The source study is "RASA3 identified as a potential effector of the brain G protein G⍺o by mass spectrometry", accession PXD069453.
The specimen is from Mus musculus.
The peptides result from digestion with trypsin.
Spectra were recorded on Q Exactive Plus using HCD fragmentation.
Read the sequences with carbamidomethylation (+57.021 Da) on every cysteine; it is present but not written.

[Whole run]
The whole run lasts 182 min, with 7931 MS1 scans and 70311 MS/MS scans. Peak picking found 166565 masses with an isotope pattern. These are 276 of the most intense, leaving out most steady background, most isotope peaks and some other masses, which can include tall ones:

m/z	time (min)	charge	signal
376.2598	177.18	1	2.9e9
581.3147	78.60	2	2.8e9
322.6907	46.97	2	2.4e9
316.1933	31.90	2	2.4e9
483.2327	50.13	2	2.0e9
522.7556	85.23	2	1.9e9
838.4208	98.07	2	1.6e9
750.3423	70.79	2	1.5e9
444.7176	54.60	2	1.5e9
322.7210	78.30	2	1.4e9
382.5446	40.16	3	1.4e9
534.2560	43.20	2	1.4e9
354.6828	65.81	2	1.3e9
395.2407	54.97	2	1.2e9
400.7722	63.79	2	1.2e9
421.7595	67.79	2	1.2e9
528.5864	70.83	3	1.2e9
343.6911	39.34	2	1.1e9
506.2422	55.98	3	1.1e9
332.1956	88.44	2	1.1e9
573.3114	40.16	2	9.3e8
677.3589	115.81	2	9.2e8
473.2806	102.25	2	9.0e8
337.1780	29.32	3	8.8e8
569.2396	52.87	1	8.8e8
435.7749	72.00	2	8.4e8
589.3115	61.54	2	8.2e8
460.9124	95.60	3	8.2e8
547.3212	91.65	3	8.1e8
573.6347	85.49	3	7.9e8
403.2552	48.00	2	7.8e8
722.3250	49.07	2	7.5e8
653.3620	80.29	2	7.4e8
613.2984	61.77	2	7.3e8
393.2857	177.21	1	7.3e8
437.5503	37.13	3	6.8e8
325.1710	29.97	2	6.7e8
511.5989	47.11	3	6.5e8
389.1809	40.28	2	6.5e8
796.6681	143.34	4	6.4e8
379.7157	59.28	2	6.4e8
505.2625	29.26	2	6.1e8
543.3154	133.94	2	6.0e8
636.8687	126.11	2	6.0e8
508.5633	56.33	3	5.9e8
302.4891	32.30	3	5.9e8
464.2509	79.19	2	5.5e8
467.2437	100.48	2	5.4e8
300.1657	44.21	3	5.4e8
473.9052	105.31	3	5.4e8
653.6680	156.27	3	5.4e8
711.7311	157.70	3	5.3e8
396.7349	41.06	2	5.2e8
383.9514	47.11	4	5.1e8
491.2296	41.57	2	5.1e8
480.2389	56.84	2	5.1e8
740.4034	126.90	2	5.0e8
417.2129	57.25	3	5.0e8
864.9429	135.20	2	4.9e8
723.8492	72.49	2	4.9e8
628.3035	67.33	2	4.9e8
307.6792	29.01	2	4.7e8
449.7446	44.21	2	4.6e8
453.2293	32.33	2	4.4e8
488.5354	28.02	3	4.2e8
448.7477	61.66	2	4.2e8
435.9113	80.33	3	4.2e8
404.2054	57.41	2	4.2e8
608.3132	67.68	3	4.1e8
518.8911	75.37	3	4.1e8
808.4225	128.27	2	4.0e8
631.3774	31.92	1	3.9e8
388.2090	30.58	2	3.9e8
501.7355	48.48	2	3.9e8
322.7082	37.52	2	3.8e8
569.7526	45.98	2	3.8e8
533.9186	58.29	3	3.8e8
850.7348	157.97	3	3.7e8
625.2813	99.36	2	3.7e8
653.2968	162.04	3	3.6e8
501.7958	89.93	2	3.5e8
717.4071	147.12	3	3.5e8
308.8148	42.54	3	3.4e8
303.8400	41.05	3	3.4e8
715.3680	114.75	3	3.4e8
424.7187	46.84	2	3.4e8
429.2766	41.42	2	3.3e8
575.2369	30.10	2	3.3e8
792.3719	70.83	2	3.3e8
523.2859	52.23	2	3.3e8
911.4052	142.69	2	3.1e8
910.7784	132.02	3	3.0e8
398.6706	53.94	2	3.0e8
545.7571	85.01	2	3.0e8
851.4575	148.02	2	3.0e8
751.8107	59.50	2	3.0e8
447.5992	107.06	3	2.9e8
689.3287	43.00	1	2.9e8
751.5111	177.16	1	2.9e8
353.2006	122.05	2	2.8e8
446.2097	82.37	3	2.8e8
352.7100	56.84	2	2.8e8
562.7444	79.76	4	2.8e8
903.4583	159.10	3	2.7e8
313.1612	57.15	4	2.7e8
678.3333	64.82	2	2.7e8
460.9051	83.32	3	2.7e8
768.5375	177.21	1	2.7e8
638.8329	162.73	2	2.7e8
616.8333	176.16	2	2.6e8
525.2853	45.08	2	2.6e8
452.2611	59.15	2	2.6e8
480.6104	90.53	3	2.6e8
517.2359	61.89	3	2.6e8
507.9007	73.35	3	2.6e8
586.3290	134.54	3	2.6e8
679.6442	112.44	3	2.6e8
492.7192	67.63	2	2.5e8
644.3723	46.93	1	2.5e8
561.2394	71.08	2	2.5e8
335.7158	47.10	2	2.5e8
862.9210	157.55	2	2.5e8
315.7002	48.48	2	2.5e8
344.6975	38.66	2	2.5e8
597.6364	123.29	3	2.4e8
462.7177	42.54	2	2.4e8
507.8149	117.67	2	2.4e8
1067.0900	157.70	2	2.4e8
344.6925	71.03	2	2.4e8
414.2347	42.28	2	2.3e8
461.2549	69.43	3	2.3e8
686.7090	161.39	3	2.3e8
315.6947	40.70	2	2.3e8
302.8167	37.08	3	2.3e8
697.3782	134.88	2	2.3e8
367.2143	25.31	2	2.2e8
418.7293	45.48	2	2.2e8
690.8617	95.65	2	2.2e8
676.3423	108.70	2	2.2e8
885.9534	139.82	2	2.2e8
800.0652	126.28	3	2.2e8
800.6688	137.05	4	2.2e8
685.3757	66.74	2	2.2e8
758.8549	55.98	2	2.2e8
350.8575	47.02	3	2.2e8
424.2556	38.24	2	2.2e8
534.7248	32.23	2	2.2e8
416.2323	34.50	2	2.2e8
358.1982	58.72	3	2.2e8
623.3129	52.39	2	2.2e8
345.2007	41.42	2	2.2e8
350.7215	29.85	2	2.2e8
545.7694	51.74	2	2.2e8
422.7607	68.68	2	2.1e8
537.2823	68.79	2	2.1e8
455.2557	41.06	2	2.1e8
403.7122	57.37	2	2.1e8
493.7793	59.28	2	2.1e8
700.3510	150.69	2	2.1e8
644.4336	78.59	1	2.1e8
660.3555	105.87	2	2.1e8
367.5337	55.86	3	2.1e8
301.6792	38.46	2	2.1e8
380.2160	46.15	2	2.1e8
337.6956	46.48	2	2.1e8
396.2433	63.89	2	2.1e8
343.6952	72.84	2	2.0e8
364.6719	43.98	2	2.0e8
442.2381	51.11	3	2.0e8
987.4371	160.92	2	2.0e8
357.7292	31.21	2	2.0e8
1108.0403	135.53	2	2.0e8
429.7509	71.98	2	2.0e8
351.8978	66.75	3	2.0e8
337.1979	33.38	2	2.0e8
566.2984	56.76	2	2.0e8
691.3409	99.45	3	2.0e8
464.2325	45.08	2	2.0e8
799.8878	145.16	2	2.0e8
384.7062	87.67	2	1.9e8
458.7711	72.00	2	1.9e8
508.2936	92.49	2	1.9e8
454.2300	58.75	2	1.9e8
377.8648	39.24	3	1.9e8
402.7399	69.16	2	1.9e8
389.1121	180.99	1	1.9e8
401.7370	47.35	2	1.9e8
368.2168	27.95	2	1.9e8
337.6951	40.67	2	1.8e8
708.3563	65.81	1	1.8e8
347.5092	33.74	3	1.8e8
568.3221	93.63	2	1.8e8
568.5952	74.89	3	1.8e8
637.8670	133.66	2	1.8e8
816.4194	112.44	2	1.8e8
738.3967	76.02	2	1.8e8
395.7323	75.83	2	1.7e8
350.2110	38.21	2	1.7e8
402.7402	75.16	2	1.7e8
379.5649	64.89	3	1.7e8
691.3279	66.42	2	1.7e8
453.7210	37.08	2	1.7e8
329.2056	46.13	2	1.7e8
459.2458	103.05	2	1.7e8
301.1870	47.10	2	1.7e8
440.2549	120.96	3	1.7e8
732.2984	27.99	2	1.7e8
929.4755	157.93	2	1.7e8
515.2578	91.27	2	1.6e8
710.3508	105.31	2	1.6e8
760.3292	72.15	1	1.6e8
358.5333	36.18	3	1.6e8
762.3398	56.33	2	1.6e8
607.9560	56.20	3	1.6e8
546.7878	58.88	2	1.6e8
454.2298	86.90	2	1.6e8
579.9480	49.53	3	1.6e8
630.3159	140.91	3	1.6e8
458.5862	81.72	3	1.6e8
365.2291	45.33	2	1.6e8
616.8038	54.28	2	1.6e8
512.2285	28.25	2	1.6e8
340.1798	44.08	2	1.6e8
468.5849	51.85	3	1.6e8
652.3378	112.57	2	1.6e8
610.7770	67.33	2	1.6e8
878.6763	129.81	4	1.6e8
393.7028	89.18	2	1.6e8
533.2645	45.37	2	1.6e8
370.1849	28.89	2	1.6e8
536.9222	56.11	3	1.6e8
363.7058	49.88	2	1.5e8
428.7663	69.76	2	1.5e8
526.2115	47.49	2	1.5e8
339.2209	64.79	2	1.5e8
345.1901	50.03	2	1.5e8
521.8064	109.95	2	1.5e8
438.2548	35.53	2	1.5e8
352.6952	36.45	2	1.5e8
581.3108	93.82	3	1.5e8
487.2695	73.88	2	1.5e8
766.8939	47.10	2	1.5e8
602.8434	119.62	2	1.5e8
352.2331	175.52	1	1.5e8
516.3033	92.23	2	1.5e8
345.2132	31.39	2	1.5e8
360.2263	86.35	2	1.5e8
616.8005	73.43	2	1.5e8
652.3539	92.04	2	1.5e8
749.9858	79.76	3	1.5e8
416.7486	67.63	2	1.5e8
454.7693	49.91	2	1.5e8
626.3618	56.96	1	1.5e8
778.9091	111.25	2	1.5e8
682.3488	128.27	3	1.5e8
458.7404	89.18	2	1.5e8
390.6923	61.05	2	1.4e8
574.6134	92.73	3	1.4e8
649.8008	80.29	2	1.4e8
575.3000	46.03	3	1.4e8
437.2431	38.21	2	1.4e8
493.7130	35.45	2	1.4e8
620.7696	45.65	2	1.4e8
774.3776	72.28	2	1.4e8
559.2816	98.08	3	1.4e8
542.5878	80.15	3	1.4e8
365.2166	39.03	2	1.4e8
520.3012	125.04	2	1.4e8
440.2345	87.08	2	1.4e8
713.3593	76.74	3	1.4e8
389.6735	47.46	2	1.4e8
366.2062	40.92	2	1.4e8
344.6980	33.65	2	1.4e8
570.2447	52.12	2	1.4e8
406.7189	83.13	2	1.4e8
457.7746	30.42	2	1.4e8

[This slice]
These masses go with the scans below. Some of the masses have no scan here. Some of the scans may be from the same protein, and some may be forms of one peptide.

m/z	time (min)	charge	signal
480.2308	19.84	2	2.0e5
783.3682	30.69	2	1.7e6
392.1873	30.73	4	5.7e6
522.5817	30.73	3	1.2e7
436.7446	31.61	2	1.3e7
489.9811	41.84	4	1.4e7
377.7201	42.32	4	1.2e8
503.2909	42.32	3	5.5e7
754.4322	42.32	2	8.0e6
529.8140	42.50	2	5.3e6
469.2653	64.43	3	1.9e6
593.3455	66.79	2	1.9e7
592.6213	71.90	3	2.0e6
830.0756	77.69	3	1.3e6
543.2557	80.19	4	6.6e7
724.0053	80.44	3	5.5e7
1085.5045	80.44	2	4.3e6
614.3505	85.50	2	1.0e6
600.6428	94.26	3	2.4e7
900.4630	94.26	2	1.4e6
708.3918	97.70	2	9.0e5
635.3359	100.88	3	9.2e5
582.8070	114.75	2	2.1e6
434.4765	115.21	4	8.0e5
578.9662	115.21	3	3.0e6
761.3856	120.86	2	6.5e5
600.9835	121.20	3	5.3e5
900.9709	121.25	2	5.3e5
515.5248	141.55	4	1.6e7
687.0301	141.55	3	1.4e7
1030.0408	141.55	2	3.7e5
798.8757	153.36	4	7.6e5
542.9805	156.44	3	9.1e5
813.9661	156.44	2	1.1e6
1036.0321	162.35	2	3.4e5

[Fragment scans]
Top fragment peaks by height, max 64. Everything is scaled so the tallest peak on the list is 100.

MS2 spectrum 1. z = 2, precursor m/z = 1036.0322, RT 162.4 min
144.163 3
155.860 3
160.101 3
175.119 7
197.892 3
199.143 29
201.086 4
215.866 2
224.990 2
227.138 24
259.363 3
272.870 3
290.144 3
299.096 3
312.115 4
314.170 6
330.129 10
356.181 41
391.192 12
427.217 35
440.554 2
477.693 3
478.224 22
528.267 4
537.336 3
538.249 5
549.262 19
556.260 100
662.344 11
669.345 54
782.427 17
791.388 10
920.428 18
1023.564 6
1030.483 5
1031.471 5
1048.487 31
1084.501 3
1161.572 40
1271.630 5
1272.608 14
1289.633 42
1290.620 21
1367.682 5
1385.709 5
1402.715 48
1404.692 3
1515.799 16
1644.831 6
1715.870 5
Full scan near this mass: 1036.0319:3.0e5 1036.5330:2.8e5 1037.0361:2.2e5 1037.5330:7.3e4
Fragment assignments: y1 (175.12) | y3 (391.19) | y4 (478.22) | y5 (549.26) | y6 (662.34) | y7 (791.39) | y8 (920.43) | y9 (1048.49) | y10 (1161.57) | y11 (1289.63) | y12 (1402.72) | y13 (1515.80) | y14 (1644.83) | y15 (1715.87) | b2 (227.14) | b3 (356.18) | b4 (427.22) | b5 (556.26) | b6 (669.35) | b7 (782.43) | b9 (1023.56) | y9-H2O (1030.48) | y11-H2O (1271.63) | y11-NH3 (1272.61) | b5-H2O (538.25) | a2 (199.14) | a5 (528.27) | internal EA (201.09) | internal LEA (314.17) | internal EAE (330.13)
Putative IDs:
1) [Delta:H(2)C(2)]-SLEAEILQLQEELASSER | very likely
Protein: Myosin-10 (Myh10, Q61879)

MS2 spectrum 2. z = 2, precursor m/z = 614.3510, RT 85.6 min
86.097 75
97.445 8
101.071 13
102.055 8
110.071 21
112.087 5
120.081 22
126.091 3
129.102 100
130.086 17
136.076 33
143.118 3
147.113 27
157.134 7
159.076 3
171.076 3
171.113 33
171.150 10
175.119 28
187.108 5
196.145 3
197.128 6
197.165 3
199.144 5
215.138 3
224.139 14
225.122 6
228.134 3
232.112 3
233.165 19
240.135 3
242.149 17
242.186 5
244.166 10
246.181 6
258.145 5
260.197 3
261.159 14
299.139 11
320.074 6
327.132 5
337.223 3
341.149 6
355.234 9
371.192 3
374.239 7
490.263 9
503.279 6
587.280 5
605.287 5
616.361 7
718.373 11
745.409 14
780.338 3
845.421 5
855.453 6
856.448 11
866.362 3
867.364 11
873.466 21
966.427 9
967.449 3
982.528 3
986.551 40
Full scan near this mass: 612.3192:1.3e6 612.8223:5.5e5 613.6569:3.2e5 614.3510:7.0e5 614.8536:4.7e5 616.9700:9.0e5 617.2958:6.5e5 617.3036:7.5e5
Fragment assignments: y1 (147.11) | y2 (246.18) | y4 (374.24) | y5 (503.28) | y6 (616.36) | y7 (745.41) | y8 (873.47) | y9 (986.55) | b2 (242.15) | b3 (355.23) | b9 (982.53) | y1-H2O (129.10) | y1-NH3 (130.09) | y8-H2O (855.45) | y8-NH3 (856.45) | b2-H2O (224.14) | b2-NH3 (225.12) | b3-H2O (337.22) | internal GAV (228.13) | internal LQE (371.19) | Imm-L/I (86.10) | Imm-Q (101.07) | Imm-E (102.06)
Putative IDs:
1) [Acetyl]-AKLQELEGAVK | likely
Protein: Myosin-10 (Myh10, Q61879), if the peptide is right

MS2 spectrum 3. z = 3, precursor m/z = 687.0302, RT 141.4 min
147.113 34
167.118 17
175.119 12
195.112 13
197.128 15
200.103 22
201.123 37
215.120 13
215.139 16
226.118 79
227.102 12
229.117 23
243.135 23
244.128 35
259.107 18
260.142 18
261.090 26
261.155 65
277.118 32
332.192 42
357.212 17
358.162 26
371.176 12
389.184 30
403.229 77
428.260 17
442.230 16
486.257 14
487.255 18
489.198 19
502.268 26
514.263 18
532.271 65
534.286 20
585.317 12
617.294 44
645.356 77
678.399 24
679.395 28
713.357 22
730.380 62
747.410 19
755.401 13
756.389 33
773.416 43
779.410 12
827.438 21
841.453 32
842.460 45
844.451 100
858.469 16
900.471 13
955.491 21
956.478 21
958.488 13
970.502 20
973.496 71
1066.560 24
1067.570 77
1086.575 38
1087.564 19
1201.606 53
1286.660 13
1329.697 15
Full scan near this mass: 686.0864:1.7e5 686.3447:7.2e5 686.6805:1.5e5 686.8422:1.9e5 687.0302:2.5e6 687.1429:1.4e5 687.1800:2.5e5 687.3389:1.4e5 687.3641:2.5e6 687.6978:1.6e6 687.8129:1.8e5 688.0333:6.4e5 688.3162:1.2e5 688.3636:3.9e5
Fragment assignments: y1 (147.11) | y2 (261.16) | y3 (332.19) | y4 (403.23) | y5 (532.27) | y6 (645.36) | y7 (773.42) | y8 (844.45) | y11 (1201.61) | y12 (1329.70) | y14^2 (779.41) | y16^2 (900.47) | b2 (260.14) | b3 (389.18) | b4 (502.27) | b5 (617.29) | b6 (730.38) | b7 (858.47) | b8 (973.50) | b8^2 (487.26) | b9 (1086.58) | b11 (1286.66) | y2-NH3 (244.13) | y5-H2O (514.26) | y7-H2O (755.40) | y7-NH3 (756.39) | b3-H2O (371.18) | b6-NH3 (713.36) | b7-NH3 (841.45) | b8-H2O (955.49) | b8-NH3 (956.48) | internal AQ (200.10) | internal ID-CO (201.12) | internal EI-CO (215.14) | internal ID (229.12) | internal EI (243.14) | internal ME (261.09) | internal DLK (357.21) | internal EID (358.16) | internal LEAQ (442.23) | internal KDLE (486.26) | internal MEID (489.20)
Putative IDs:
1) KMEIDLKDLEAQIEAANK | near certain
Protein: Myosin-10 (Myh10, Q61879)

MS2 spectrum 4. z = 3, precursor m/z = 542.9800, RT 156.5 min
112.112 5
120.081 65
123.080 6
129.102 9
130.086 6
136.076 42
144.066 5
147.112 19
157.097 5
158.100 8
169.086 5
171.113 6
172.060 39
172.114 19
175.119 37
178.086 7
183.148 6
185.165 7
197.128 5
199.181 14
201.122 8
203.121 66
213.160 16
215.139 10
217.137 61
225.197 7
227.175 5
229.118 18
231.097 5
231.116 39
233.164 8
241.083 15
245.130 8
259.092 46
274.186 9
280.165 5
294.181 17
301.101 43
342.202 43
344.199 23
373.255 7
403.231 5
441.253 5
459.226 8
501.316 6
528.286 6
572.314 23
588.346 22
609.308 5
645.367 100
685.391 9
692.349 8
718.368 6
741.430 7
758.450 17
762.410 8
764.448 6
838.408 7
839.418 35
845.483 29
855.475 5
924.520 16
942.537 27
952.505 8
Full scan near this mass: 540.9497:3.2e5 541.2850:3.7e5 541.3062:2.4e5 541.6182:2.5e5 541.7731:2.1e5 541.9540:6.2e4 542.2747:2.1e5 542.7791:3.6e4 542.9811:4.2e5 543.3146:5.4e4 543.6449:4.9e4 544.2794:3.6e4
Fragment assignments: y1 (175.12) | y2 (274.19) | y3 (373.26) | y4 (501.32) | y5 (588.35) | y6 (645.37) | y7 (758.45) | y8 (845.48) | y9 (942.54) | b2 (231.12) | b3 (344.20) | b5 (572.31) | b6 (685.39) | y7-NH3 (741.43) | y9-H2O (924.52) | a2 (203.12) | internal LLD (342.20)
Putative IDs:
1) MVLLDLPSIGSQVVR | near certain
Protein: Vacuolar protein sorting-associated protein 53 homolog (Vps53, Q8CCB4)

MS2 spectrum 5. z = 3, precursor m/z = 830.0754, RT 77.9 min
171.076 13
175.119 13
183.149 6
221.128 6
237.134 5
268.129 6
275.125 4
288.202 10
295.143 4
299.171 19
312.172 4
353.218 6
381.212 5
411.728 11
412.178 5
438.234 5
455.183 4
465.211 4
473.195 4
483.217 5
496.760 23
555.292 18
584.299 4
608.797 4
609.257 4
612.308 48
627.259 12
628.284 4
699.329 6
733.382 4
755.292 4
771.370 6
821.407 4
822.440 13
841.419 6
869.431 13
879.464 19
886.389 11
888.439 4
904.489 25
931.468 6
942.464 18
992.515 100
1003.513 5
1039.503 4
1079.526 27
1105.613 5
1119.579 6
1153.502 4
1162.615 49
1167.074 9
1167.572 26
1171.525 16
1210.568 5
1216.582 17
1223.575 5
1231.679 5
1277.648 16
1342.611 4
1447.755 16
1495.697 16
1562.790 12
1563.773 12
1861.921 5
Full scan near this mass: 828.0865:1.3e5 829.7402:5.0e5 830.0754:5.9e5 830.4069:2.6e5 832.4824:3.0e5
Fragment assignments: y1 (175.12) | y2 (288.20) | y22^2 (1167.57) | y17-NH3^2 (942.46)
Putative IDs:
1) GPPAPAPAPGGGGGHRYCRLCNIR | long shot

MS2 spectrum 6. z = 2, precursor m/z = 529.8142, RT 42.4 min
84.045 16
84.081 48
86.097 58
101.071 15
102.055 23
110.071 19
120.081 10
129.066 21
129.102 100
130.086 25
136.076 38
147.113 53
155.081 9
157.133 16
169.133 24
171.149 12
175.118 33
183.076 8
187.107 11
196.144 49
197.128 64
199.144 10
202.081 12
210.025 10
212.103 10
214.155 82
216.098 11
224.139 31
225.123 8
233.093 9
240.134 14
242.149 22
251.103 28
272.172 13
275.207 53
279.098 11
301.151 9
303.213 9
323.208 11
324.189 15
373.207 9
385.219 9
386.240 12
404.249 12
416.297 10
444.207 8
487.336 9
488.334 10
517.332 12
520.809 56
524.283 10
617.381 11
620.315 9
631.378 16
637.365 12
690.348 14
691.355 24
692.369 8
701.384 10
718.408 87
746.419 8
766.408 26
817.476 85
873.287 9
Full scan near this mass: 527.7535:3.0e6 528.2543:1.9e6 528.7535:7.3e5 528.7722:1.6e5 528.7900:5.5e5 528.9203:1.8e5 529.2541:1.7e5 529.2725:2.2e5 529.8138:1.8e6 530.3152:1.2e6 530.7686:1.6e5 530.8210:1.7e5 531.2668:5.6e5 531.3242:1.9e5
Fragment assignments: y1 (147.11) | y2 (275.21) | y3 (404.25) | y4 (517.33) | y5 (631.38) | y6 (718.41) | y7 (817.48) | b2 (242.15) | y1-H2O (129.10) | y1-NH3 (130.09) | y3-H2O (386.24) | y6-NH3 (701.38) | b2-H2O (224.14) | b2-NH3 (225.12) | b3-H2O (323.21) | b3-NH3 (324.19) | b5-H2O (524.28) | b6-H2O (637.37) | b7-H2O (766.41) | a1 (101.07) | a2 (214.16) | precursor-H2O^2 (520.81) | internal VS (187.11) | internal SN (202.08) | internal VSN (301.15) | internal SNLE (444.21) | Imm-E-H2O (84.05) | Imm-K-NH3 (84.08) | Imm-L/I (86.10) | Imm-E (102.06)
Putative IDs:
1) QIVSNLEKK | toss-up
2) QLVSNLEKK | toss-up
The sequence fits with Ile and with Leu.
Protein: Myosin-10 (Myh10, Q61879) (or a close relative)

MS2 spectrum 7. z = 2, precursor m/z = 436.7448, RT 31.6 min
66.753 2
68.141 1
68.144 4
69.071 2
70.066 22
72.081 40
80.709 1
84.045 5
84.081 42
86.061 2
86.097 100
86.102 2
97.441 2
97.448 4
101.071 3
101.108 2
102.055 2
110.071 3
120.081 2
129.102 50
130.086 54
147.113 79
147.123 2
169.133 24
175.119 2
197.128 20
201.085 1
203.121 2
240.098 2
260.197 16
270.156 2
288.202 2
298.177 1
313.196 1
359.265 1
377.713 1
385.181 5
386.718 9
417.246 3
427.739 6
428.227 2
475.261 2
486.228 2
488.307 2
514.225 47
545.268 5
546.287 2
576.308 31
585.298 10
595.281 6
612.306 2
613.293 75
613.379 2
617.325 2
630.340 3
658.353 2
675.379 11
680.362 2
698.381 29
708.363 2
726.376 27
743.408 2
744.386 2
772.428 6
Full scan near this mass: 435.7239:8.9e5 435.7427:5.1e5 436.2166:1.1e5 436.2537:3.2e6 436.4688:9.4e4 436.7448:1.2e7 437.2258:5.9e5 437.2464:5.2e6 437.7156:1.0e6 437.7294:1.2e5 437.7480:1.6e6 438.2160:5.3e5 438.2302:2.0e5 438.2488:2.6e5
Fragment assignments: y1 (147.11) | y2 (260.20) | y3 (359.27) | y4 (488.31) | b2 (270.16) | b3 (385.18) | b4 (514.23) | b5 (613.29) | b6 (726.38) | y1-H2O (129.10) | y1-NH3 (130.09) | b5-H2O (595.28) | b6-H2O (708.36) | a1 (86.06) | a4 (486.23) | a5 (585.30) | a6 (698.38) | precursor-H2O^2 (427.74) | Imm-V (72.08) | Imm-E-H2O (84.05) | Imm-K-NH3 (84.08) | Imm-L/I (86.10) | Imm-K (101.11) | Imm-E (102.06)
Putative IDs:
1) [Acetyl]-ARDEVIK | likely
Protein: Myosin-10 (Myh10, Q61879), if the peptide is right

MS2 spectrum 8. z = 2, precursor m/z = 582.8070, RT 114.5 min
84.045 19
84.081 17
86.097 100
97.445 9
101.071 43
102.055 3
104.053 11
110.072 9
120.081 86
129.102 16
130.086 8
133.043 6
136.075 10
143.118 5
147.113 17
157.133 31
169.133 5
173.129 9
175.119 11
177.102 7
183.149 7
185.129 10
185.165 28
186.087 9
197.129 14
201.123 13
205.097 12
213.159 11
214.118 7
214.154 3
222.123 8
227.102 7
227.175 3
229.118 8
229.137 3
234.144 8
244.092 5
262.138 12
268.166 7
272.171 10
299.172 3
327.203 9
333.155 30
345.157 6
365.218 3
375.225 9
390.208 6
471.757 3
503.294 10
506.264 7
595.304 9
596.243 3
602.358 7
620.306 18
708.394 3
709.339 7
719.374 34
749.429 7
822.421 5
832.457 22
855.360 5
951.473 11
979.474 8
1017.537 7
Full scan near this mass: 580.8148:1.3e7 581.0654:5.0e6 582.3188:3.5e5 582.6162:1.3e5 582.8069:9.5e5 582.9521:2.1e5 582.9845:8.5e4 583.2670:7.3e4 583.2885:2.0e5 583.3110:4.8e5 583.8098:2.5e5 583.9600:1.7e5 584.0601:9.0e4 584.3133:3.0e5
Fragment assignments: y1 (147.11) | y2 (262.14) | y3 (375.23) | y4 (506.26) | y5 (620.31) | y6 (719.37) | y7 (832.46) | y9 (1017.54) | b2 (205.10) | b3 (333.16) | y1-H2O (129.10) | y1-NH3 (130.09) | y8-H2O^2 (471.76) | a2 (177.10) | internal IV-CO (185.17) | internal GQ (186.09) | internal LD-CO (201.12) | internal IV (213.16) | internal VN (214.12) | internal LD (229.12) | internal GQI (299.17) | internal IVN (327.20) | internal VNM (345.16) | Imm-Q-NH3 (84.05) | Imm-K-NH3 (84.08) | Imm-L/I (86.10) | Imm-Q (101.07) | Imm-M (104.05) | Imm-F (120.08)
Putative IDs:
1) FGQIVNMLDK | near certain
Protein: Ephrin type-A receptor 4 (Epha4, Q03137)

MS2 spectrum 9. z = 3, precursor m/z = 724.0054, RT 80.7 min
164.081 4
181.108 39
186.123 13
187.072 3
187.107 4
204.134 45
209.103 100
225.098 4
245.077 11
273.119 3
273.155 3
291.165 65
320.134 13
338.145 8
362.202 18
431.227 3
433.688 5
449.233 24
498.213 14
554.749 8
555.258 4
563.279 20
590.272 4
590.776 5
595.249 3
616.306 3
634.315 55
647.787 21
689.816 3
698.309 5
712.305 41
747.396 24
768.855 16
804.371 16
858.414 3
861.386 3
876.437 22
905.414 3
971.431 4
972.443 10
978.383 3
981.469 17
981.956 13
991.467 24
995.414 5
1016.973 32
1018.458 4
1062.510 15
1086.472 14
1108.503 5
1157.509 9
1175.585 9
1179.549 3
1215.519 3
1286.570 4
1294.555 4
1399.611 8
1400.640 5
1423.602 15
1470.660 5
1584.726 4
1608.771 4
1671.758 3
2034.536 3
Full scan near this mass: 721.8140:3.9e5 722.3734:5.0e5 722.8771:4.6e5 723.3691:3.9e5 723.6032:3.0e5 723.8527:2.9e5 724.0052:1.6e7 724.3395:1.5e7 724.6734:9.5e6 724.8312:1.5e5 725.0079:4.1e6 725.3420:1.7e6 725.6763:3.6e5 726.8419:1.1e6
Fragment assignments: y2 (204.13) | y3 (291.17) | y4 (362.20) | y5 (449.23) | y6 (563.28) | y7 (634.32) | y8 (747.40) | y9 (876.44) | y10 (991.47) | y11 (1062.51) | y12 (1175.59) | y18^2 (981.47) | y19^2 (1016.97) | b2 (209.10) | b3 (338.15) | b5 (595.25) | b7^2 (433.69) | b8 (995.41) | b8^2 (498.21) | b9 (1108.50) | b9^2 (554.75) | b10 (1179.55) | b10^2 (590.27) | b11 (1294.56) | b11^2 (647.79) | b12 (1423.60) | b12^2 (712.31) | b13^2 (768.86) | b14^2 (804.37) | b15^2 (861.39) | y2-H2O (186.12) | y2-NH3 (187.11) | y3-H2O (273.16) | y5-H2O (431.23) | y7-H2O (616.31) | y18-H2O^2 (972.44) | b3-H2O (320.13) | b8-NH3 (978.38) | a2 (181.11) | internal AD (187.07) | internal DE (245.08) | internal ANS (273.12) | b10^2 M+1 (590.78)
Putative IDs:
1) HAEQERDELADEIANSASGK | near certain
Protein: Myosin-10 (Myh10, Q61879)

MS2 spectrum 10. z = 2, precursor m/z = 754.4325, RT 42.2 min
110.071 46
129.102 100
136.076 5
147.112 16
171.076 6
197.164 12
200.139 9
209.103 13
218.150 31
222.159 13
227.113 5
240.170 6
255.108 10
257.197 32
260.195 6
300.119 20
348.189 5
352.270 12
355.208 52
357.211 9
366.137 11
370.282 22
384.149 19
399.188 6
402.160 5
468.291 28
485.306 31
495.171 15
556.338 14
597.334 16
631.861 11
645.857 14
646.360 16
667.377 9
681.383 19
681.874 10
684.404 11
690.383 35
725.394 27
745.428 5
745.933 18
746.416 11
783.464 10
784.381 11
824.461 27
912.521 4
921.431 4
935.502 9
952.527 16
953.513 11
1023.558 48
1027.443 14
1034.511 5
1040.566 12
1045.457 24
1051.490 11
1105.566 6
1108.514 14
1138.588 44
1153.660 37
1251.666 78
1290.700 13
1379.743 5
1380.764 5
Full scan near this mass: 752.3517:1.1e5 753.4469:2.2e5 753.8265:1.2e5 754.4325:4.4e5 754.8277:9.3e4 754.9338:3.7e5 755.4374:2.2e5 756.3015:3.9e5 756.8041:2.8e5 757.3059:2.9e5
Fragment assignments: y1 (147.11) | y2 (218.15) | y3 (355.21) | y4 (468.29) | y5 (597.33) | y6 (725.39) | y7 (824.46) | y8 (952.53) | y9 (1023.56) | y10 (1138.59) | y11 (1251.67) | y12 (1379.74) | y12^2 (690.38) | b2 (257.20) | b3 (370.28) | b4 (485.31) | b5 (556.34) | b6 (684.40) | b7 (783.46) | b9 (1040.57) | b10 (1153.66) | b11 (1290.70) | b11^2 (645.86) | b12^2 (681.38) | y1-H2O (129.10) | y2-H2O (200.14) | y8-NH3 (935.50) | y12-NH3^2 (681.87) | b2-NH3 (240.17) | b3-H2O (352.27) | b6-NH3 (667.38) | precursor-H2O^2 (745.43) | precursor-NH3^2 (745.93) | internal HA (209.10) | internal KLD (357.21) | Imm-H (110.07) | b11^2 M+1 (646.36)
Putative IDs:
1) KKLDAQVQELHAK | near certain
Protein: Myosin-10 (Myh10, Q61879)

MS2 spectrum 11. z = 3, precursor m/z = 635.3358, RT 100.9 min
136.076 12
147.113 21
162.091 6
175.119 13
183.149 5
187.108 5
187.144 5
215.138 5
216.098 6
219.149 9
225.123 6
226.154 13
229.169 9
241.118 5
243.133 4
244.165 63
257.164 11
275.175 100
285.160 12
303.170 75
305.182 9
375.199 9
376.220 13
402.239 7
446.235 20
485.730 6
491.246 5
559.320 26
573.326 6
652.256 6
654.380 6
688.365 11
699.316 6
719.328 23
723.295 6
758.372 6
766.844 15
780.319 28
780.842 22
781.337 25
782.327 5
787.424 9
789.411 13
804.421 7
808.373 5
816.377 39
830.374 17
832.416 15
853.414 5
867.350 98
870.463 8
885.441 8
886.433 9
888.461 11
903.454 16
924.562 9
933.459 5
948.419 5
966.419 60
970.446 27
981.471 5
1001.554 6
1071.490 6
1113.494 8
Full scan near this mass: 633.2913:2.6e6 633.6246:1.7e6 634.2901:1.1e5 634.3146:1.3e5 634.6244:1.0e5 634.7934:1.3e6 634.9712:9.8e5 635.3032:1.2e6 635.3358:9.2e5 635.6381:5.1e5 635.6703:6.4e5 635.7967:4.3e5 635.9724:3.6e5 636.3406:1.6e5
Fragment assignments: y1 (175.12) | y3 (375.20) | y4 (446.24) | y5 (559.32) | y6 (688.37) | y7 (789.41) | y8 (903.45) | b5 (573.33) | b7 (787.42) | b8 (888.46) | b9 (1001.55) | y8-H2O (885.44) | y8-NH3 (886.43) | b6-H2O (654.38) | b8-H2O (870.46)
Putative IDs:
1) KTTLQ[Deamidated]VDTLNTELAAER | very likely
Protein: Myosin-10 (Myh10, Q61879)

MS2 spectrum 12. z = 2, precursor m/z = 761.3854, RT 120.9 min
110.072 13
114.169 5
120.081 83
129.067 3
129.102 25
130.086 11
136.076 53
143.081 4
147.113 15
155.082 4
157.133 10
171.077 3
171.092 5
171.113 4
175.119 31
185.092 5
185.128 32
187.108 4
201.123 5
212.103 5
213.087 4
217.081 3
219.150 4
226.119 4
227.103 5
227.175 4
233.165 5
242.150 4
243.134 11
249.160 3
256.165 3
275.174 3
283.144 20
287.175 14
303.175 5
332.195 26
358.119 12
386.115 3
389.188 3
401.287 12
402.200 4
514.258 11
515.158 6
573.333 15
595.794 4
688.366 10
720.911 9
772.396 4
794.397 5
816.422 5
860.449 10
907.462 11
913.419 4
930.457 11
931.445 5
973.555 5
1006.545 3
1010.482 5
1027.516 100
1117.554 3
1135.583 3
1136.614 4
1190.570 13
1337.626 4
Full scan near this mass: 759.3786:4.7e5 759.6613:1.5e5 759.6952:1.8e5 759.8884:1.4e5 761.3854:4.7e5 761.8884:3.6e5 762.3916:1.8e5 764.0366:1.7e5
Fragment assignments: y1 (175.12) | y3 (401.29) | y5 (573.33) | y6 (688.37) | y7 (816.42) | y8 (930.46) | y9 (1027.52) | y9^2 (514.26) | y10 (1190.57) | y10^2 (595.79) | y11 (1337.63) | b2 (185.13) | b3 (332.20) | y9-NH3 (1010.48) | a2 (157.13) | internal PN (212.10) | internal IL (227.18) | Imm-F (120.08) | Imm-Y (136.08)
Putative IDs:
1) LAFYPNQDGDILR | near certain
Protein: GTPase-activating protein and VPS9 domain-containing protein 1 (Gapvd1, Q6PAR5)

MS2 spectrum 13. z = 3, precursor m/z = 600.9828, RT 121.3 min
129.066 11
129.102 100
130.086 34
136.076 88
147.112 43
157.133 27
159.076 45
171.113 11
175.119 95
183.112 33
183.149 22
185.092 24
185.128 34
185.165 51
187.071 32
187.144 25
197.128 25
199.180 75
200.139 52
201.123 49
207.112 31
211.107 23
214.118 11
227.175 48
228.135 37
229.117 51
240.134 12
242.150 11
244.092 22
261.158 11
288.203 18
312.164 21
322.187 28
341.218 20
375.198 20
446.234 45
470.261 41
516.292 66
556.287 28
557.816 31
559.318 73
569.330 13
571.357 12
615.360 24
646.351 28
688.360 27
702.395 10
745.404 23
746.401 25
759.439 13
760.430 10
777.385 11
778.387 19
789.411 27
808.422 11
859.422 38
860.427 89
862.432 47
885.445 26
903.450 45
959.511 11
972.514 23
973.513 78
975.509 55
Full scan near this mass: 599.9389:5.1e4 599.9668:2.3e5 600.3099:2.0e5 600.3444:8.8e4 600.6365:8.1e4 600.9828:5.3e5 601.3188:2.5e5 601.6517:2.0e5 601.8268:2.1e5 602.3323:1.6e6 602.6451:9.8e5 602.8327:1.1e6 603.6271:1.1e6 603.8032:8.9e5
Relative to scan 11, this peptide measures about 103.06 Da lighter. The peaks in common include that scan's y1, y3, y4, y5, y6, y7 and y8. Moved by the same mass: that scan's b5 to 470.26 (b4 here).
Fragment assignments: y1 (175.12) | y3 (375.20) | y4 (446.23) | y5 (559.32) | y6 (688.36) | y7 (789.41) | y8 (903.45) | b2 (229.12) | b4 (470.26) | b5 (569.33) | y8-H2O (885.45) | y14-NH3^2 (778.39) | b2-H2O (211.11) | a2 (201.12) | internal LQV (341.22)
Putative IDs:
1) [Delta:H(2)C(2)]-TTLQVDTLNTELAAER | very likely
Protein: Myosin-10 (Myh10, Q61879)

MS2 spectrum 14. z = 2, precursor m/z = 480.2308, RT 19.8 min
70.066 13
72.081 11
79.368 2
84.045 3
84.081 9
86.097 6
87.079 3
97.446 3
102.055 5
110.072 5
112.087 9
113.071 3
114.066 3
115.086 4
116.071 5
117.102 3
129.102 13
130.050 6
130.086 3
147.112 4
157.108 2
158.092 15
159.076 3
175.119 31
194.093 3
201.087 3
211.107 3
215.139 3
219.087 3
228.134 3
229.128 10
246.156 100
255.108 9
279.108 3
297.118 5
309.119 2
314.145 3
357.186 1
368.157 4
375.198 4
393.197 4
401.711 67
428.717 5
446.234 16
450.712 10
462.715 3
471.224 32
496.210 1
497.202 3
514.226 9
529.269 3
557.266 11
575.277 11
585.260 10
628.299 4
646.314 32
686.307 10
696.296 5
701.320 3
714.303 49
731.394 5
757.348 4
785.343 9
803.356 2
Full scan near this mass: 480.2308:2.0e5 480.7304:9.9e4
Fragment assignments: y1 (175.12) | y2 (246.16) | y3 (375.20) | y4 (446.23) | y5 (575.28) | y6 (646.31) | y7^2 (401.71) | b2 (314.15) | b4 (514.23) | b5 (585.26) | b6 (714.30) | b7 (785.34) | y1-H2O (157.11) | y1-NH3 (158.09) | y2-NH3 (229.13) | y5-H2O (557.27) | y6-H2O (628.30) | y7-NH3^2 (393.20) | b2-NH3 (297.12) | b3-NH3 (368.16) | b4-H2O (496.21) | b4-NH3 (497.20) | b6-H2O (696.30) | a1 (130.05) | a3 (357.19) | a6 (686.31) | a7 (757.35) | precursor-H2O^2 (471.22) | internal AE (201.09) | Imm-E-H2O (84.05) | Imm-E (102.06) | Imm-R-NH3 (112.09)
Putative IDs:
1) [Acetyl]-DRAEAEAR | very likely
Protein: Myosin-10 (Myh10, Q61879) (or a close relative)

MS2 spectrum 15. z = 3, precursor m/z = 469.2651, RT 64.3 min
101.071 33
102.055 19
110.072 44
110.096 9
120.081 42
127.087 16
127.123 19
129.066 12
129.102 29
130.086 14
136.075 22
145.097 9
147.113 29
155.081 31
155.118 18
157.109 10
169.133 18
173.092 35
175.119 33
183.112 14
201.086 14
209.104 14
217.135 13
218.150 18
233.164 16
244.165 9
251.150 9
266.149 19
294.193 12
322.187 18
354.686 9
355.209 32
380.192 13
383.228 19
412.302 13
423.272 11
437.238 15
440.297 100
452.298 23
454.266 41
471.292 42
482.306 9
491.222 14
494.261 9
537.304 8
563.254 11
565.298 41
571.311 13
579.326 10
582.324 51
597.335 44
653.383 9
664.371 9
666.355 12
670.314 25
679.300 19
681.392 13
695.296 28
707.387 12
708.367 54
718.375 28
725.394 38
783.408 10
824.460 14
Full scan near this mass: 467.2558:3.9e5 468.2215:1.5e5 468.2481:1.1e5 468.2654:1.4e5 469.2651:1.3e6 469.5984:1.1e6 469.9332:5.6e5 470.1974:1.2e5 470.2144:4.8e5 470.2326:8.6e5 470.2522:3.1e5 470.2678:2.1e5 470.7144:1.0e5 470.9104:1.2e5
Compared with scan 10, this peptide measures about 102.08 Da lighter. Recurring here: scan 10's y1, y2, y3, y5, y6 and y7. Moved by the same mass: that scan's b2 to 155.12 (b1 here), b4 to 383.23 (b3 here), b5 to 454.27 (b4 here), b6 to 582.32 (b5 here), b7 to 681.39 (b6 here).
Fragment assignments: y1 (147.11) | y2 (218.15) | y3 (355.21) | y5 (597.34) | y6 (725.39) | y7 (824.46) | b1 (155.12) | b3 (383.23) | b4 (454.27) | b5 (582.32) | b6 (681.39) | y1-H2O (129.10) | y1-NH3 (130.09) | y5-H2O (579.33) | y6-H2O (707.39) | y6-NH3 (708.37) | y6-NH3^2 (354.69) | b3-H2O^2 (183.11) | b4-NH3 (437.24) | b5-NH3 (565.30) | b6-NH3 (664.37) | a1 (127.12) | internal LHA (322.19) | internal ELH (380.19) | Imm-Q (101.07) | Imm-E (102.06) | Imm-H (110.07)
Putative IDs:
1) [Delta:H(2)C(2)]-KLDAQVQELHAK | very likely
Protein: Myosin-10 (Myh10, Q61879)

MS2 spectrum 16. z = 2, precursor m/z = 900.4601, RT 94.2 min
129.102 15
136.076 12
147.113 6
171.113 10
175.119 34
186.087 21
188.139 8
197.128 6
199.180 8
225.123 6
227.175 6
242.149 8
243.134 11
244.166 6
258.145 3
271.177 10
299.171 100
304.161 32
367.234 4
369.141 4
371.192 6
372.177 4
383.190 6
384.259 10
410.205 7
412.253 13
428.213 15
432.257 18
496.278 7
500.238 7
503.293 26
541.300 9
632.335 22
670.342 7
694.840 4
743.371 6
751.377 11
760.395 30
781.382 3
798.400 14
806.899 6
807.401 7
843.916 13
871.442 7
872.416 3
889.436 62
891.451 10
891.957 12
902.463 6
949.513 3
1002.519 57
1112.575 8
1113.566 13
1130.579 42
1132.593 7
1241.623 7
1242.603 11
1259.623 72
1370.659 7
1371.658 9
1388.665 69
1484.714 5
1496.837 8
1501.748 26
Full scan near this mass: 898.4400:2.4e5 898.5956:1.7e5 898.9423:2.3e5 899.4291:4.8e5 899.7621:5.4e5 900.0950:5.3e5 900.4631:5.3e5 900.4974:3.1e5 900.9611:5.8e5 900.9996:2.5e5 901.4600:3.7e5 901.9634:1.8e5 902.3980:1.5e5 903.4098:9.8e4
Fragment assignments: y1 (175.12) | y2 (304.16) | y3 (432.26) | y4 (503.29) | y5 (632.34) | y6 (760.40) | y7 (889.44) | y8 (1002.52) | y9 (1130.58) | y10 (1259.62) | y11 (1388.67) | y11^2 (694.84) | y12 (1501.75) | y12^2 (751.38) | y14^2 (843.92) | b2 (171.11) | b3 (299.17) | b4 (412.25) | b5 (541.30) | b6 (670.34) | b7 (798.40) | y6-NH3 (743.37) | y7-NH3 (872.42) | y9-H2O (1112.58) | y10-NH3 (1242.60) | y11-H2O (1370.66) | y12-NH3 (1484.71) | y13-NH3^2 (806.90) | a3 (271.18) | a4 (384.26) | precursor-H2O^2 (891.45) | internal GQ (186.09) | internal LE-H2O (225.12) | internal QL (242.15) | internal LE (243.13) | internal KE (258.15) | internal QLE (371.19) | internal LEE (372.18) | internal GQLE (428.21) | internal QLEE (500.24) | y13-NH3^2 M+1 (807.40) | precursor-H2O^2 M+1 (891.96) | y11-H2O M+1 (1371.66)
Putative IDs:
1) IGQLEEQLEQEAKER | near certain
Protein: Myosin-10 (Myh10, Q61879)

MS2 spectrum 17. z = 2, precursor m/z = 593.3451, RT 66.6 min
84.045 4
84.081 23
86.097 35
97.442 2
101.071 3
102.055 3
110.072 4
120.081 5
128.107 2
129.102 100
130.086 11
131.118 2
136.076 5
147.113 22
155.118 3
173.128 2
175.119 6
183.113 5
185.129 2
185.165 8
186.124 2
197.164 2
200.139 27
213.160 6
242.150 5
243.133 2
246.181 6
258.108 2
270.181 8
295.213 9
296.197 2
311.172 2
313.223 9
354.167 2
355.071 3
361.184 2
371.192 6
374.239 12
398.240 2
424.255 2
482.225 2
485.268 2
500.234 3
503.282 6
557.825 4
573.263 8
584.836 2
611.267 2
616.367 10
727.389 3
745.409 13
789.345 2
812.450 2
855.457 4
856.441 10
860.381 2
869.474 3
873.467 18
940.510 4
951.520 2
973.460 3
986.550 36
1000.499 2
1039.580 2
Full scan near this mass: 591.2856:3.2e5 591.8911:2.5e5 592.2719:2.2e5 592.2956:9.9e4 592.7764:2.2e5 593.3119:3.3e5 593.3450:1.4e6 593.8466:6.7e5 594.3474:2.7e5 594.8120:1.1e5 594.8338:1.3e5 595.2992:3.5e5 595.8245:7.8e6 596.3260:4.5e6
Fragment assignments: y1 (147.11) | y2 (246.18) | y4 (374.24) | y5 (503.28) | y6 (616.37) | y7 (745.41) | y8 (873.47) | y9 (986.55) | y10^2 (557.83) | b2 (200.14) | b3 (313.22) | b7 (812.45) | b8 (869.47) | b9 (940.51) | b10 (1039.58) | y1-H2O (129.10) | y1-NH3 (130.09) | y5-H2O (485.27) | y8-H2O (855.46) | y8-NH3 (856.44) | b2-NH3 (183.11) | b3-H2O (295.21) | b3-NH3 (296.20) | b4-NH3 (424.26) | precursor-NH3^2 (584.84) | internal LQ (242.15) | internal EL (243.13) | internal QE (258.11) | internal LQE (371.19) | internal QELE (500.23) | Imm-E-H2O (84.05) | Imm-K-NH3 (84.08) | Imm-L/I (86.10) | Imm-Q (101.07) | Imm-E (102.06)
Putative IDs:
1) AKLQELEGAVK | near certain
Protein: Myosin-10 (Myh10, Q61879)

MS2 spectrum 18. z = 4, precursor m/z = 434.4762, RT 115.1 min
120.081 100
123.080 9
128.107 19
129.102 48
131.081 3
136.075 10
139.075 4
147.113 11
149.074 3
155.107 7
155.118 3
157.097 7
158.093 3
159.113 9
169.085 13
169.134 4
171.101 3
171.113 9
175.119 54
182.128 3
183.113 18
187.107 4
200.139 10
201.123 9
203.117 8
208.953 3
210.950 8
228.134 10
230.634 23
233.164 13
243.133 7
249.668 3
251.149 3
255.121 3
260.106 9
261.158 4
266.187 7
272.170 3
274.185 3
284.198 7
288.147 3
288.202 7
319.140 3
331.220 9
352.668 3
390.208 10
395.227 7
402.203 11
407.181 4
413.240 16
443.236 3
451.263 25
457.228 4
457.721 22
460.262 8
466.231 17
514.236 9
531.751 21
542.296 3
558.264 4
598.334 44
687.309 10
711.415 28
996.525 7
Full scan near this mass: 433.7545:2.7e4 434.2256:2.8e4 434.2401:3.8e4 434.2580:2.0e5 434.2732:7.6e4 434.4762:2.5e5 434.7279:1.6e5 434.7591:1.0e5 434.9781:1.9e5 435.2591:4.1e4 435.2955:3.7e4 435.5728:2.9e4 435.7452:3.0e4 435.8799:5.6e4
Fragment assignments: y1 (175.12) | y2 (331.22) | y3 (460.26) | y3^2 (230.63) | y4^2 (288.15) | y5^2 (352.67) | y6^2 (402.20) | y7^2 (466.23) | y8^2 (531.75) | b2 (284.20) | b3 (413.24) | y1-NH3 (158.09) | y3-NH3 (443.24) | y4-NH3 (558.26) | y5-NH3 (687.31) | y7-H2O^2 (457.23) | y7-NH3^2 (457.72) | b2-H2O (266.19) | b3-H2O (395.23) | a1 (128.11) | internal QV-CO (200.14) | internal QV (228.13) | internal IF-CO (233.16) | internal EI (243.13) | internal MQ (260.11) | internal IF (261.16) | Imm-F (120.08)
Putative IDs:
1) [Acetyl]-LKEIFMQVEDERR | very likely
Protein: Myosin-10 (Myh10, Q61879)

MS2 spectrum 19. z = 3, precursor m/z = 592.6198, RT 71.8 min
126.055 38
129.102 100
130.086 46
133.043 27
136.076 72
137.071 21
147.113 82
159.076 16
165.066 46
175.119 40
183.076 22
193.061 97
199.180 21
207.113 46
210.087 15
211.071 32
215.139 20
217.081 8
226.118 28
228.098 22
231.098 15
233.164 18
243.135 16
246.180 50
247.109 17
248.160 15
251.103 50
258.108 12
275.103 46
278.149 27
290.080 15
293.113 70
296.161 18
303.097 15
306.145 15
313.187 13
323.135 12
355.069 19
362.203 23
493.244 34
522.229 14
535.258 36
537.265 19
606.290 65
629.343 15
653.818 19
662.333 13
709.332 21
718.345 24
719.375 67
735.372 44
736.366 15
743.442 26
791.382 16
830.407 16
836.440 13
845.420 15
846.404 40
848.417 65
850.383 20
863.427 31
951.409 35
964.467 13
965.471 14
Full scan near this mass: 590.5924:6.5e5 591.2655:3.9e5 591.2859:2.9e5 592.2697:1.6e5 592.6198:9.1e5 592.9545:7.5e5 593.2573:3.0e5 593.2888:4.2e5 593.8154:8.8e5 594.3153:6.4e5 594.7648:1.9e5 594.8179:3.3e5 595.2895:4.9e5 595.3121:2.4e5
Fragment assignments: y1 (147.11) | y2 (246.18) | y4 (535.26) | y5 (606.29) | y6 (719.38) | y7 (848.42) | y11^2 (653.82) | y12^2 (718.35) | b2 (228.10) | y1-H2O (129.10) | y1-NH3 (130.09) | y7-H2O (830.41) | y9-NH3^2 (537.27) | y12-H2O^2 (709.33) | b2-H2O (210.09) | b2-NH3 (211.07) | a3 (313.19) | Imm-C(cam) (133.04)
Putative IDs:
1) [Acetyl]-QGLETDNKELACEVK | likely
Protein: Myosin-10 (Myh10, Q61879), if the peptide is right

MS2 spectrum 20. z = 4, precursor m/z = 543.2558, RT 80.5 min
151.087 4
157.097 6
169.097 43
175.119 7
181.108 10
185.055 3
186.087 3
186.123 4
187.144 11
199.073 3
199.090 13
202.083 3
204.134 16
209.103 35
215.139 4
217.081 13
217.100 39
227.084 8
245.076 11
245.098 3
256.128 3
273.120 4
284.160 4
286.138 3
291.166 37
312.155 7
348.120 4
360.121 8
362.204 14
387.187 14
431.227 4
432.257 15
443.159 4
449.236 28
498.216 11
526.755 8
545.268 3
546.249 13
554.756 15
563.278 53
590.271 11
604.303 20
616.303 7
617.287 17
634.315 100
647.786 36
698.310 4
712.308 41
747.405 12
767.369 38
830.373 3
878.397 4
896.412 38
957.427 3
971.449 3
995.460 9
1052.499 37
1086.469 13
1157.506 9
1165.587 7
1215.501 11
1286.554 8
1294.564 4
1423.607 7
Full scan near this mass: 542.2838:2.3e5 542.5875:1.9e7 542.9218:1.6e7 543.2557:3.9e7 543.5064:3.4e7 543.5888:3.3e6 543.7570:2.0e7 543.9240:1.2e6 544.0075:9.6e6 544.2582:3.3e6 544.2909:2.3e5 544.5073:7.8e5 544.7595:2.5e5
The same neutral mass as scan 9, in a different charge state and at about the same time. Recurring here: scan 9's b12^2, y2, y3, y4, y5, y6, y7 and y8.
Fragment assignments: y2 (204.13) | y3 (291.17) | y4 (362.20) | y5 (449.24) | y6 (563.28) | y7 (634.32) | y8 (747.41) | b2 (209.10) | b8^2 (498.22) | b9^2 (554.76) | b10^2 (590.27) | b11 (1294.56) | b11^2 (647.79) | b12 (1423.61) | b12^2 (712.31) | y2-H2O (186.12) | y5-H2O (431.23) | y6-H2O (545.27) | y6-NH3 (546.25) | y7-H2O (616.30) | y7-NH3 (617.29) | a2 (181.11) | internal AN (186.09) | internal NS (202.08) | internal DE-CO (217.08) | internal DE (245.08) | internal ANS (273.12)
Putative IDs:
1) HAEQERDELADEIANSASGK | near certain
Protein: Myosin-10 (Myh10, Q61879)

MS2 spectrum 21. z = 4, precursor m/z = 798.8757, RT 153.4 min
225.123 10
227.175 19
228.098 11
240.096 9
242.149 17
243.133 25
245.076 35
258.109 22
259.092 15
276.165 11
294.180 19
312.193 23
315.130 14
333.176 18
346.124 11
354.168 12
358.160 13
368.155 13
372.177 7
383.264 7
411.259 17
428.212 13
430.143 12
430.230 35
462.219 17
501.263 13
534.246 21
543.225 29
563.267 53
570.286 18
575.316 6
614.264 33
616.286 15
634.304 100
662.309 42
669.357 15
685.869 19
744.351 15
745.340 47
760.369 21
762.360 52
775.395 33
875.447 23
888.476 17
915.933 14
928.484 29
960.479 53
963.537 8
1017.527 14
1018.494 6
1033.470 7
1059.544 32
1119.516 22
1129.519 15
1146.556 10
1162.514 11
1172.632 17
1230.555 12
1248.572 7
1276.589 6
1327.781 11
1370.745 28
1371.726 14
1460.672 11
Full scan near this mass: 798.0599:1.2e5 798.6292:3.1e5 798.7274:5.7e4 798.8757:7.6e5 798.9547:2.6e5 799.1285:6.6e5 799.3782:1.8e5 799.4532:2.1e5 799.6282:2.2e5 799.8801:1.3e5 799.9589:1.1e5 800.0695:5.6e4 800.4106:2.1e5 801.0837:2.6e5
Fragment assignments: y3 (333.18) | y4 (462.22) | y5 (563.27) | y6 (634.30) | y7 (762.36) | y8 (875.45) | y10 (1119.52) | y11 (1248.57) | b5 (570.29) | b6 (669.36) | b12 (1460.67) | y6-H2O (616.29) | y7-H2O (744.35) | y7-NH3 (745.34) | internal TED (346.12) | internal Q[Deamidated]LE-H2O (354.17) | internal VEE (358.16) | internal Q[Deamidated]LE (372.18)
Putative IDs:
1) ALEQQVEEM[Oxidation]RTQ[Deamidated]LEELEDELQATEDAK | long shot
2) ALEQQVEEM[Oxidation]R[Deamidated]TQLEELEDELQATEDAK | long shot
The site of the modification is ambiguous.
Protein: Myosin-10 (Myh10, Q61879), if the peptide is right

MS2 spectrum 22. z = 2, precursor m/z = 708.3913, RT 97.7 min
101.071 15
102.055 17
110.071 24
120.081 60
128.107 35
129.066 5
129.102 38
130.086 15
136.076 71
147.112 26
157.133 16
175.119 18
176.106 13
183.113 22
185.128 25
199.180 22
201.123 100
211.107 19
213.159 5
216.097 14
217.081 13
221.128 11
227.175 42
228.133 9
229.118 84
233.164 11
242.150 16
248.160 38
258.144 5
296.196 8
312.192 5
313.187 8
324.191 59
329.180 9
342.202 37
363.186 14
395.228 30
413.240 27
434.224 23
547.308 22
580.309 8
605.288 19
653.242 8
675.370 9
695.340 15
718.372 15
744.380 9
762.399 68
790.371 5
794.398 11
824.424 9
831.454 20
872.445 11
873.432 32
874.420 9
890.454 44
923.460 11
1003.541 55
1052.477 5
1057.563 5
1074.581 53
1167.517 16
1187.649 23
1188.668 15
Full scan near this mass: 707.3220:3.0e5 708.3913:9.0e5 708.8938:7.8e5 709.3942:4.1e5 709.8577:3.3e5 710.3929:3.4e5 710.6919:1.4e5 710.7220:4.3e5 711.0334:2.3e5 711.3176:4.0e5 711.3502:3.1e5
Fragment assignments: y1 (147.11) | y2 (248.16) | y3 (363.19) | y4 (434.22) | y5 (547.31) | y6 (675.37) | y7 (762.40) | y8 (890.45) | y9 (1003.54) | y10 (1074.58) | b2 (229.12) | b3 (342.20) | b4 (413.24) | y1-H2O (129.10) | y1-NH3 (130.09) | y6-H2O^2 (329.18) | y8-H2O (872.45) | y8-NH3 (873.43) | b2-H2O (211.11) | b3-H2O (324.19) | b4-H2O (395.23) | a1 (102.06) | a2 (201.12) | internal LA-CO (157.13) | internal LA (185.13) | internal VL (213.16) | internal QS (216.10) | internal DT (217.08) | internal LQ (242.15) | internal ALQ (313.19) | Imm-Q (101.07)
Putative IDs:
1) Q[Deamidated]VLALQSQLADTK | near certain
Protein: Myosin-10 (Myh10, Q61879)

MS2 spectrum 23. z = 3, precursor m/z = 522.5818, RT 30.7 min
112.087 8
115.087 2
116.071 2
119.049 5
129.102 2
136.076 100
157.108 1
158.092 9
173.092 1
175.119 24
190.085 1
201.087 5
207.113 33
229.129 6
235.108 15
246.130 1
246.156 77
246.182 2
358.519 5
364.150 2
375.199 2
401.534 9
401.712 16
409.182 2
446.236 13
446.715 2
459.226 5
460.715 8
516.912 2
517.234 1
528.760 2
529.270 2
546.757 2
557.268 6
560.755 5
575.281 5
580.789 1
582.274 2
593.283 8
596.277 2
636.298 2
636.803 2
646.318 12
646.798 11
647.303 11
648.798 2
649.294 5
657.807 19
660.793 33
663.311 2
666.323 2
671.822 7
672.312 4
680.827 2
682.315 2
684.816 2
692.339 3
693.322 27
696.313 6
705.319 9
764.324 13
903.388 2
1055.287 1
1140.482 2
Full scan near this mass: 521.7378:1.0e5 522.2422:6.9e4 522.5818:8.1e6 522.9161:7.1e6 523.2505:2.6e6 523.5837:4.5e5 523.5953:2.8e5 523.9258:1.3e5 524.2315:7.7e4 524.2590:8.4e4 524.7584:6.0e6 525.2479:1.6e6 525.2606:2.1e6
Against scan 14, this peptide measures about 606.28 Da heavier. The peaks in common include that scan's y1, y2, y3, y4, y5, y6 and y7^2.
Fragment assignments: y1 (175.12) | y2 (246.16) | y3 (375.20) | y4 (446.24) | y5 (575.28) | y6 (646.32) | y7^2 (401.71) | y8^2 (459.23) | y10^3 (401.53) | y11^2 (666.32) | b2 (235.11) | b3 (364.15) | b5 (649.29) | b6 (764.32) | b7^2 (460.72) | b9^2 (560.76) | b10^2 (596.28) | b11^2 (660.79) | b12^2 (696.31) | y1-H2O (157.11) | y1-NH3 (158.09) | y2-NH3 (229.13) | y5-H2O (557.27) | y9-NH3^2 (528.76) | y10-NH3^2 (593.28) | y11-NH3^2 (657.81) | y12-NH3^2 (693.32) | b7-NH3 (903.39) | a2 (207.11) | internal AE-CO (173.09) | internal AE (201.09) | Imm-R-NH3 (112.09) | Imm-Y (136.08)
Putative IDs:
1) YAEERDRAEAEAR | near certain
Protein: Myosin-10 (Myh10, Q61879) (or a close relative)

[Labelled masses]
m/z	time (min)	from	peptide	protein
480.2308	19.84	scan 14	[Acetyl]-DRAEAEAR	Myh10 (or a close relative)
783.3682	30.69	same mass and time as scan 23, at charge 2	YAEERDRAEAEAR	Myh10 (or a close relative)
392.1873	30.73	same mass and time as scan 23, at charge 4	YAEERDRAEAEAR	Myh10 (or a close relative)
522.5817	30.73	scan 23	YAEERDRAEAEAR	Myh10 (or a close relative)
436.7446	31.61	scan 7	[Acetyl]-ARDEVIK (uncertain)	Myh10, if the peptide is right
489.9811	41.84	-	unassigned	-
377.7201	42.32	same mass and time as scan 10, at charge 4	KKLDAQVQELHAK	Myh10
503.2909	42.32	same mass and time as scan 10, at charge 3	KKLDAQVQELHAK	Myh10
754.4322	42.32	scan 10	KKLDAQVQELHAK	Myh10
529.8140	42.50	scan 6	QIVSNLEKK (I or L uncertain)	Myh10 (or a close relative)
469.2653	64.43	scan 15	[Delta:H(2)C(2)]-KLDAQVQELHAK	Myh10
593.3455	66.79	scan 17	AKLQELEGAVK	Myh10
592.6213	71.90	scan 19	[Acetyl]-QGLETDNKELACEVK (uncertain)	Myh10, if the peptide is right
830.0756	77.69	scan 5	GPPAPAPAPGGGGGHRYCRLCNIR (only a guess)	-
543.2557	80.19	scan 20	HAEQERDELADEIANSASGK	Myh10
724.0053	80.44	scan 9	HAEQERDELADEIANSASGK	Myh10
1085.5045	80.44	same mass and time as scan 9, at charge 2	HAEQERDELADEIANSASGK	Myh10
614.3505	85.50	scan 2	[Acetyl]-AKLQELEGAVK (uncertain)	Myh10, if the peptide is right
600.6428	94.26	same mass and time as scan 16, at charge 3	IGQLEEQLEQEAKER	Myh10
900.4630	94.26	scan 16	IGQLEEQLEQEAKER	Myh10
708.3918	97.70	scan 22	Q[Deamidated]VLALQSQLADTK	Myh10
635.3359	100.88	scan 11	KTTLQ[Deamidated]VDTLNTELAAER	Myh10
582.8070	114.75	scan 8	FGQIVNMLDK	Epha4
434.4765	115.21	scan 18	[Acetyl]-LKEIFMQVEDERR	Myh10
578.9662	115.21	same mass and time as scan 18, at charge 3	[Acetyl]-LKEIFMQVEDERR	Myh10
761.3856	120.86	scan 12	LAFYPNQDGDILR	Gapvd1
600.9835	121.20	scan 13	[Delta:H(2)C(2)]-TTLQVDTLNTELAAER	Myh10
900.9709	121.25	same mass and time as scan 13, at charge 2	[Delta:H(2)C(2)]-TTLQVDTLNTELAAER	Myh10
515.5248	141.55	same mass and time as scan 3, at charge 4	KMEIDLKDLEAQIEAANK	Myh10
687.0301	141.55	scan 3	KMEIDLKDLEAQIEAANK	Myh10
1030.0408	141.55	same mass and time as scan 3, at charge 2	KMEIDLKDLEAQIEAANK	Myh10
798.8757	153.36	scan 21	ALEQQVEEM[Oxidation]RTQ[Deamidated]LEELEDELQATEDAK (only a guess)	Myh10, if the peptide is right
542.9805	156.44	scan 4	MVLLDLPSIGSQVVR	Vps53
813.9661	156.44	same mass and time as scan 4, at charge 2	MVLLDLPSIGSQVVR	Vps53
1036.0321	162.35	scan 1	[Delta:H(2)C(2)]-SLEAEILQLQEELASSER	Myh10

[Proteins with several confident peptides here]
- Scans 1, 3, 6, 9, 10, 11, 13, 14, 15, 16, 17, 18, 20, 22 and 23: 14 peptides of Myosin-10 (Myh10, Q61879). These scans cover residues 1255-1267, 1365-1377, 1441-1449, 1467-1479, 1621-1638, 1684-1701, 1705-1724, 1761-1777, 1799-1809, 1823-1837 and 1851-1863 of its 1976 residues. 3 of the peptides could also come from a close relative. Scans 2, 7, 19 and 21 may belong here too.